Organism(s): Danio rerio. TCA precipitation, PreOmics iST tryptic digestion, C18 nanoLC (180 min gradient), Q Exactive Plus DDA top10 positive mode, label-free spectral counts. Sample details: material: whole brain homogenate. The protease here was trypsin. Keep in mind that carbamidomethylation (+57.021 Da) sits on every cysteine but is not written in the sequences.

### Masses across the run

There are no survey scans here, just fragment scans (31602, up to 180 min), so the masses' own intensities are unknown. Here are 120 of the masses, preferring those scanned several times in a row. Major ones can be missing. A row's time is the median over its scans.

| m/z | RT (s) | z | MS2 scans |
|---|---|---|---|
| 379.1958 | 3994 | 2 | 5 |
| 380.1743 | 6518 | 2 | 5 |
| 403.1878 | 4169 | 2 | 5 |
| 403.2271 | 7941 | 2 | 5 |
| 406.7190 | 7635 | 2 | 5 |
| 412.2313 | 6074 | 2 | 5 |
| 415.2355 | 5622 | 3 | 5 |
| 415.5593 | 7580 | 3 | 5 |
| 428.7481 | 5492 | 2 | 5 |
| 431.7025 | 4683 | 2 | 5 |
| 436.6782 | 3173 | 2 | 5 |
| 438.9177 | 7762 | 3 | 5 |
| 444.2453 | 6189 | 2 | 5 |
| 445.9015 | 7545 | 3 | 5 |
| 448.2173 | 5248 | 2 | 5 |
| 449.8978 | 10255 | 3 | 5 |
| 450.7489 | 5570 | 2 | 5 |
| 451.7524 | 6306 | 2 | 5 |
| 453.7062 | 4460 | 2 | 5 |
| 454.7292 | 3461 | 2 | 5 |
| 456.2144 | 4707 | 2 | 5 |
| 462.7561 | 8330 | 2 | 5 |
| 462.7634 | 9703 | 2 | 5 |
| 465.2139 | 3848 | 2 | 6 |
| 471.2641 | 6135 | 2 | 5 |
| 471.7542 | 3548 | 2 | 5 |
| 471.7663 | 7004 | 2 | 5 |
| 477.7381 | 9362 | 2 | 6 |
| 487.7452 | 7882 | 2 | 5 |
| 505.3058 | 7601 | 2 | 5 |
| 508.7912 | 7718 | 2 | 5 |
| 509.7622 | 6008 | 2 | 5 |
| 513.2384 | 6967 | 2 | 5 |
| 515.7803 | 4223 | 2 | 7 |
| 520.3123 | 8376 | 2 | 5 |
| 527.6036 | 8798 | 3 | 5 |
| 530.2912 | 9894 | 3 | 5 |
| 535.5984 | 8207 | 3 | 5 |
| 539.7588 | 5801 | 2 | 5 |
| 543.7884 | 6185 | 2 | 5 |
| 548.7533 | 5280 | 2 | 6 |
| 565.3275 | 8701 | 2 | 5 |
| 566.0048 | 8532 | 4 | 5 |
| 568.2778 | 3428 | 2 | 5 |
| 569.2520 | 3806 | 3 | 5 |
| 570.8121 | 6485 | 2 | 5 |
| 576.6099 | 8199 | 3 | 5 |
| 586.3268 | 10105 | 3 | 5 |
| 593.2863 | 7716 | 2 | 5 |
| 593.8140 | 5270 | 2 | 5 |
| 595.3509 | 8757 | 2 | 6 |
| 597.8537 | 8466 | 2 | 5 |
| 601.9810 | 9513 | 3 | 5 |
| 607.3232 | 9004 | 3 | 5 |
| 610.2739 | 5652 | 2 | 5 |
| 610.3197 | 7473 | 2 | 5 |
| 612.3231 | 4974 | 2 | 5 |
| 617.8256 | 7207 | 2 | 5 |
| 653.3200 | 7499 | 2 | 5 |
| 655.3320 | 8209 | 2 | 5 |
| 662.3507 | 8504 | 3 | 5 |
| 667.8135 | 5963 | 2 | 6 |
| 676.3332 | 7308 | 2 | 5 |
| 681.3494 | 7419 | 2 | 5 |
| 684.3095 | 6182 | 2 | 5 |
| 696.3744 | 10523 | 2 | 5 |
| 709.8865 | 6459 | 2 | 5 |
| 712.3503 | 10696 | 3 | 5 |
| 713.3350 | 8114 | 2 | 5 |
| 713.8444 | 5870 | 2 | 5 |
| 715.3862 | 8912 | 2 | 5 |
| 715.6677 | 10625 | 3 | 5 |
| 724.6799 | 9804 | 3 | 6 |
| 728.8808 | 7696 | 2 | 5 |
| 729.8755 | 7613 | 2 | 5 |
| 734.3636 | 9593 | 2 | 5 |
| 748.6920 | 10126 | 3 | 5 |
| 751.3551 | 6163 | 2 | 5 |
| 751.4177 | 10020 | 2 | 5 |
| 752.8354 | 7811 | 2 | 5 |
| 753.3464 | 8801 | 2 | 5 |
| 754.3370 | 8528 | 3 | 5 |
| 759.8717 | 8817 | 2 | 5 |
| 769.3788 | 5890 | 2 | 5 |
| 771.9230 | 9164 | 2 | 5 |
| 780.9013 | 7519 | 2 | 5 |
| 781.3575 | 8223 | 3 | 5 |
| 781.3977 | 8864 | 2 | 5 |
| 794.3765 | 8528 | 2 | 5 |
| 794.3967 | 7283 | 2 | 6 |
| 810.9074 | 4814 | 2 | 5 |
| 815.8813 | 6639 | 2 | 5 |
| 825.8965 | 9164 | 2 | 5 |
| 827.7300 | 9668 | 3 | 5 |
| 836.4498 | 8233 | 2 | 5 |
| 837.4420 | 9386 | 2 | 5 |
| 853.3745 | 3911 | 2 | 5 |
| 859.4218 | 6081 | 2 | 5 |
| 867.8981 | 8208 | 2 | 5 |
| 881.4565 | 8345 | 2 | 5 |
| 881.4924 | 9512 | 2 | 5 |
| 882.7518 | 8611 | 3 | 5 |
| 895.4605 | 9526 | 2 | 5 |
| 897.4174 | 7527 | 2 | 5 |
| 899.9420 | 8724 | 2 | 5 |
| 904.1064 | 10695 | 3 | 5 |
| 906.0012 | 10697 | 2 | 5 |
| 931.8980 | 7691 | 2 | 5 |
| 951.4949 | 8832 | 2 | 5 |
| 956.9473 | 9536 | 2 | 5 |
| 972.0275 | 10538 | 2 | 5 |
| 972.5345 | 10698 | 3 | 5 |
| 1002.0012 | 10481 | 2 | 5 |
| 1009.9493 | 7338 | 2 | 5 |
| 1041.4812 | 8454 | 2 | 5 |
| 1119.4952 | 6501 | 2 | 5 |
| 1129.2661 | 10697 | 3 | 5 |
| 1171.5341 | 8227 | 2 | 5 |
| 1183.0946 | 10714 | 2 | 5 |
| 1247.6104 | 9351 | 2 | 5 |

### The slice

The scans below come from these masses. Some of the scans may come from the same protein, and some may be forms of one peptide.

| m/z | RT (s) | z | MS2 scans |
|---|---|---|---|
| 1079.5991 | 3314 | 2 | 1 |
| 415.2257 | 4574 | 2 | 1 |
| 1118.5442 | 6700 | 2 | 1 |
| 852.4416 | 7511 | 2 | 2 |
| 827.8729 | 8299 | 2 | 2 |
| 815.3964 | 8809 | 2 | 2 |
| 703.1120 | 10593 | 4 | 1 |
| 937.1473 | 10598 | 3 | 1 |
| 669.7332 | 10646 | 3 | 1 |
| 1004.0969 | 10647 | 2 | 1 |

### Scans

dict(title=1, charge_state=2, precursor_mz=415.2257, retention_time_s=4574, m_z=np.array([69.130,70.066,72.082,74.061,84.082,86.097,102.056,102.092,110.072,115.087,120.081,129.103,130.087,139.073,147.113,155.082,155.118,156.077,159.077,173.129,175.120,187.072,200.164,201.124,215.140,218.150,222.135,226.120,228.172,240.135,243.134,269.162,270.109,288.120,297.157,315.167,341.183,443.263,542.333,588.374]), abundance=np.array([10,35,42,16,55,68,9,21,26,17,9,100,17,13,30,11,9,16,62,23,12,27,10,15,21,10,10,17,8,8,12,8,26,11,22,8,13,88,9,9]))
Proposed peptide: DATVPGAAK (confidence 0.99)
Matched peaks: imm P (70.066) | imm V (72.082) | imm T (74.061) | imm K-NH3 (84.082) | y1-H2O (129.103) | y1-NH3 (130.087) | y1 (147.113) | internal-PG (155.082) | a2 (159.077) | b2 (187.072) | y2-NH3 (201.124) | y2 (218.150) | y5++ (222.135) | internal-PGA (226.120) | b3-H2O (270.109) | b3 (288.120) | internal-PGAA (297.157) | y5 (443.263) | y6 (542.333)

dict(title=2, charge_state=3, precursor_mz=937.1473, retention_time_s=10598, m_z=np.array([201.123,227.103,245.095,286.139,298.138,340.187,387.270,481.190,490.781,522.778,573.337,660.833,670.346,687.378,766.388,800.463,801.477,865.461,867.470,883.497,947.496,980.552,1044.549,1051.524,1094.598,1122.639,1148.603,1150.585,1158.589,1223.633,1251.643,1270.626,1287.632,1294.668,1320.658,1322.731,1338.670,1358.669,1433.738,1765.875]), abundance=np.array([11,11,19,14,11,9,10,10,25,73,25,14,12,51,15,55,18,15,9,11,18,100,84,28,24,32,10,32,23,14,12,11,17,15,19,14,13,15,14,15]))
Proposed peptide: LGDPAEFAHLVTSIAENPM[Oxidation]INGEVIR (confidence 0.99)
Matched peaks: internal-VT (201.123) | internal-PM[Oxidation] (245.095) | b3 (286.139) | internal-PAE (298.138) | y3 (387.270) | y9-CH4SO++ (490.781) | y9++ (522.778) | y5 (573.337) | b13-H2O++ (660.833) | y6-NH3 (670.346) | y6 (687.378) | y7 (800.463) | y8-CH4SO (883.497) | y8 (947.496) | y9-CH4SO (980.552) | y9 (1044.549) | b10 (1051.524) | y10-CH4SO (1094.598) | b11 (1150.585) | y10 (1158.589) | a12 (1223.633) | b12 (1251.643) | y11 (1287.632) | y12-CH4SO (1294.668) | b13-H2O (1320.658) | b13 (1338.670) | y12 (1358.669) | b14-H2O (1433.738) | b17 (1765.875)

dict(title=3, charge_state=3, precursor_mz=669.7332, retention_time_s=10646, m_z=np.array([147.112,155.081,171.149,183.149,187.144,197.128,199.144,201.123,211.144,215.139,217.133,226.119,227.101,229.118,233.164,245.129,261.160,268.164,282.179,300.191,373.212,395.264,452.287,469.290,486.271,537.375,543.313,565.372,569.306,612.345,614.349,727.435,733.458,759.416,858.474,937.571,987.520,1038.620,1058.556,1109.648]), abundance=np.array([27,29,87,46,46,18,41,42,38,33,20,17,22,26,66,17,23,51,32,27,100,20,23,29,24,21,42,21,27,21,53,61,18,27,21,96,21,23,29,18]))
Proposed peptide: VVTIAPGLFATPLLAGLPEK (confidence 0.99)
Matched peaks: y1 (147.112) | internal-PG (155.081) | a2 (171.149) | internal-PL-CO (183.149) | internal-TI-CO (187.144) | internal-TI-H2O (197.128) | b2 (199.144) | internal-VT (201.123) | internal-PL (211.144) | internal-TI (215.139) | internal-APG (226.119) | internal-PE (227.101) | internal-PGL (268.164) | b3-H2O (282.179) | b3 (300.191) | y3 (373.212) | b4-H2O (395.264) | internal-PLLAG (452.287) | y9++ (469.290) | internal-PGLFA (486.271) | y5 (543.313) | internal-PLLAGL (565.372) | y6 (614.349) | y7 (727.435) | b8-H2O (733.458) | y9 (937.571) | y10 (1038.620) | y11 (1109.648)
Likely also present: FLSQPFQVAEVFTGHLGK (3+, m/z 669.02): b2 (261.160) | y6 (612.345) | y7 (759.416) | y9 (987.520) | y10 (1058.556)

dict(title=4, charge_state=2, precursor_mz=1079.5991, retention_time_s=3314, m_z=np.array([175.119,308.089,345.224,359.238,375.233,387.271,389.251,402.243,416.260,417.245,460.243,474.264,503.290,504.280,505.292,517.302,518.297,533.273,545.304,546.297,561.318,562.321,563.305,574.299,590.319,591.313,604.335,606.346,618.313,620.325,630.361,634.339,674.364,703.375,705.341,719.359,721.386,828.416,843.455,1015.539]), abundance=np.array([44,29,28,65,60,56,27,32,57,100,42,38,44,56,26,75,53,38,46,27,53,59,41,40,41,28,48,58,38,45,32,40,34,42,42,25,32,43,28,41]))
Proposed peptide: [Acetyl]-ANIRSVKGM[Oxidation]VGLVTGGASGLGR (confidence 0.55); alternatively something unlisted (confidence 0.45)
Matched peaks: y1 (175.119) | y3 (345.224) | y4 (402.243) | b12-NH3++ (634.339) | y8 (674.364) | b9 (1015.539)

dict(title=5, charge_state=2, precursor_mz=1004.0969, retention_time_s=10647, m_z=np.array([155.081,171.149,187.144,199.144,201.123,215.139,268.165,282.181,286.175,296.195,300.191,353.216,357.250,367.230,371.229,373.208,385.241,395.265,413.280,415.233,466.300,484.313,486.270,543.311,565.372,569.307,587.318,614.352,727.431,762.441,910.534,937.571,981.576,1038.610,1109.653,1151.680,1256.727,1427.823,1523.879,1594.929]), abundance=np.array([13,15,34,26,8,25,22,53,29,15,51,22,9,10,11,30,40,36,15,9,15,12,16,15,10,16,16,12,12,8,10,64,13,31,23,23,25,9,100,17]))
The same neutral mass as scan 3, in a different charge state and at about the same time. Shared peaks include scan 3's b3, y3, y5, y6, y7, y9, y10 and y11.
Proposed peptide: VVTIAPGLFATPLLAGLPEK (confidence 0.99)
Matched peaks: internal-PG (155.081) | a2 (171.149) | internal-TI-CO (187.144) | b2 (199.144) | internal-VT (201.123) | internal-TI (215.139) | internal-PGL (268.165) | b3-H2O (282.181) | internal-TIA (286.175) | b3 (300.191) | y3 (373.208) | internal-VTIA (385.241) | b4-H2O (395.265) | b4 (413.280) | internal-PGLF (415.233) | b5-H2O (466.300) | b5 (484.313) | internal-PGLFA (486.270) | y5 (543.311) | internal-PLLAGL (565.372) | internal-PGLFAT (587.318) | y6 (614.352) | y7 (727.431) | y15++ (762.441) | y9 (937.571) | y10 (1038.610) | y11 (1109.653) | y12 (1256.727) | y15 (1523.879) | y16 (1594.929)

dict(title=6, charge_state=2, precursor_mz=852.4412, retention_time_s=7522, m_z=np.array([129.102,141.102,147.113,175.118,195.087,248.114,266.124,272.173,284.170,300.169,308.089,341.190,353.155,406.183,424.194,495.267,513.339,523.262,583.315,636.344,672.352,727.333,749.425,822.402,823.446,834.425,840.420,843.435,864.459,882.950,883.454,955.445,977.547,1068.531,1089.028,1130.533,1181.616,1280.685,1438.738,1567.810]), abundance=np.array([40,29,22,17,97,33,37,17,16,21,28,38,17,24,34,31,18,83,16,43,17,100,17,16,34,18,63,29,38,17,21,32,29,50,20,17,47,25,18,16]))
Proposed peptide: HGASAVILDLPSSDGHK (confidence 0.99)
Matched peaks: y1-H2O (129.102) | y1 (147.113) | b2 (195.087) | b3-H2O (248.114) | b3 (266.124) | y2 (284.170) | y3 (341.190) | b4 (353.155) | b5-H2O (406.183) | b5 (424.194) | a6 (495.267) | b6 (523.262) | b7 (636.344) | y7 (727.333) | b8 (749.425) | y8-H2O (822.402) | y8 (840.420) | precursor-H2O++ (843.435) | b9 (864.459) | y9 (955.445) | b10 (977.547) | y10 (1068.531) | y11 (1181.616) | y12 (1280.685) | y14 (1438.738)

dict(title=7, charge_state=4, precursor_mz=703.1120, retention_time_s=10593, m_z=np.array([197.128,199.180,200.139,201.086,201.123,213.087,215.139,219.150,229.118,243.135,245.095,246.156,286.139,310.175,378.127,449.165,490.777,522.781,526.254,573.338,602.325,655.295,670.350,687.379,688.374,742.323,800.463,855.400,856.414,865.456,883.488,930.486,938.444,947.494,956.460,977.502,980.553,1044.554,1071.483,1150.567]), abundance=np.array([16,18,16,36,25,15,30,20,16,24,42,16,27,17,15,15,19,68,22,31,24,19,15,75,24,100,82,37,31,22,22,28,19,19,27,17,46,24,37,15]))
Same neutral mass as scan 2, in a different charge state and at about the same time. Shared peaks include scan 2's b3, b11, y5, y6, y7, y8, y9 and y9++.
Proposed peptide: LGDPAEFAHLVTSIAENPM[Oxidation]INGEVIR (confidence 0.90)
Matched peaks: b3 (286.139) | y9-CH4SO++ (490.777) | y9++ (522.781) | b10++ (526.254) | y5 (573.338) | y18+++ (670.350) | y6 (687.379) | y7 (800.463) | y8-NH3 (930.486) | b9 (938.444) | y8 (947.494) | y9-CH4SO (980.553) | y9 (1044.554) | b11 (1150.567)

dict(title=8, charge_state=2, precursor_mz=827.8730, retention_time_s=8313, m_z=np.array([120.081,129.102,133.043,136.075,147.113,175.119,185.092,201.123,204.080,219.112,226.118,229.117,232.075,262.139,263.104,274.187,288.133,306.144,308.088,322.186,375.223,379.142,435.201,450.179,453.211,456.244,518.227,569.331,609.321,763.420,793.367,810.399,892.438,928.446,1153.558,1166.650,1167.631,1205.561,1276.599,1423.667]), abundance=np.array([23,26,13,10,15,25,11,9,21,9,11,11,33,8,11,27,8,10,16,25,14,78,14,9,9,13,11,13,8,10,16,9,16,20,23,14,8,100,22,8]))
Proposed peptide: CAFAPTDVTSESDVR (confidence 0.99)
Matched peaks: imm F (120.081) | a1 (133.043) | y1 (175.119) | internal-VT (201.123) | a2 (204.080) | internal-AF (219.112) | b2 (232.075) | y2 (274.187) | b3 (379.142) | b4 (450.179) | y7 (793.367) | y8 (892.438) | y11 (1205.561) | y12 (1276.599) | y13 (1423.667)

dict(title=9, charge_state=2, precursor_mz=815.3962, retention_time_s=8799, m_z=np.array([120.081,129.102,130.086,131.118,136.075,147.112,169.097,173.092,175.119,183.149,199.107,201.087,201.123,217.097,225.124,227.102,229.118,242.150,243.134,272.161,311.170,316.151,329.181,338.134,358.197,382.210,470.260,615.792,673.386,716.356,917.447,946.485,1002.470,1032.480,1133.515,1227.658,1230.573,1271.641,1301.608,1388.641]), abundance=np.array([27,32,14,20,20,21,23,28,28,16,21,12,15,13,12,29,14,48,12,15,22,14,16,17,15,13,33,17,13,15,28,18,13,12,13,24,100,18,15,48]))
Proposed peptide: IQSAPTDAEQDIWR (confidence 0.99)
Matched peaks: internal-AP (169.097) | internal-AE-CO (173.092) | y1 (175.119) | internal-PT (199.107) | internal-AE (201.087) | internal-DI-CO (201.123) | b2-NH3 (225.124) | internal-DI (229.118) | b2 (242.150) | b3-H2O (311.170) | b3 (329.181) | b4-H2O (382.210) | y10++ (615.792) | y7 (917.447) | y8 (1032.480) | y9 (1133.515) | y10 (1230.573) | y11 (1301.608) | y12 (1388.641)

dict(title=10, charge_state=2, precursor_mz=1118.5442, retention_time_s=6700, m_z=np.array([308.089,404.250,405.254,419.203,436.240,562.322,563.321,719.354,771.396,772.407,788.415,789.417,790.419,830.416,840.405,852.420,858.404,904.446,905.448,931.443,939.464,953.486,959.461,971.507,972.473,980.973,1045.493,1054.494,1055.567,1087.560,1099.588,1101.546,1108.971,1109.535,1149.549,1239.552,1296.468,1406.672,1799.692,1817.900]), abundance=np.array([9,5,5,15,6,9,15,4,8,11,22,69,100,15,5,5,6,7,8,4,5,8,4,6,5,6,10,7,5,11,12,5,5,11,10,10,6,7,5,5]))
Proposed peptide: RFDKPADEKPAEGGEFSVEK (confidence 0.90)
Matched peaks: b3 (419.203) | b7 (830.416) | y8 (852.420) | b17++ (931.443) | b8 (959.461) | b18-NH3++ (972.473) | b18++ (980.973) | b19++ (1045.493) | b9 (1087.560) | precursor-H2O++ (1109.535) | y11 (1149.549) | y13 (1406.672) | y17 (1817.900)

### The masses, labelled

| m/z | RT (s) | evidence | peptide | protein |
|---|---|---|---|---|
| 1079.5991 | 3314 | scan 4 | [Acetyl]-ANIRSVKGM[Oxidation]VGLVTGGASGLGR (uncertain) | hsd17b10, if the peptide is right |
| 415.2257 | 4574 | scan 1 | DATVPGAAK | serbp1a |
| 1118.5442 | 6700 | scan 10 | RFDKPADEKPAEGGEFSVEK | serbp1a |
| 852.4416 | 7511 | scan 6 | HGASAVILDLPSSDGHK | hsd17b10 |
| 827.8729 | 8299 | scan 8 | CAFAPTDVTSESDVR | hsd17b10 |
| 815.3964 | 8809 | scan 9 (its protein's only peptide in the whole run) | IQSAPTDAEQDIWR | sec31b (rests on one peptide) |
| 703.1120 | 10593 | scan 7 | LGDPAEFAHLVTSIAENPM[Oxidation]INGEVIR | hsd17b10 |
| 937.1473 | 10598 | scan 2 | LGDPAEFAHLVTSIAENPM[Oxidation]INGEVIR | hsd17b10 |
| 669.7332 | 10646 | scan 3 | VVTIAPGLFATPLLAGLPEK | hsd17b10 |
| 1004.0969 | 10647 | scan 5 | VVTIAPGLFATPLLAGLPEK | hsd17b10 |

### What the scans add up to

- Scans 1 and 10: 2 peptides of SERPINE1 mRNA-binding protein 1 isoform X1 (serbp1a, F1Q5Q3). These scans cover residues 40-48 and 138-157 of its 392 residues.
- Scans 2, 3, 5, 6, 7 and 8: 4 peptides of 3-hydroxyacyl-CoA dehydrogenase type-2 (hsd17b10, Q5XJS8). These scans cover residues 32-48, 57-71, 192-211 and 226-251 of its 260 residues. Scan 4 may belong here too.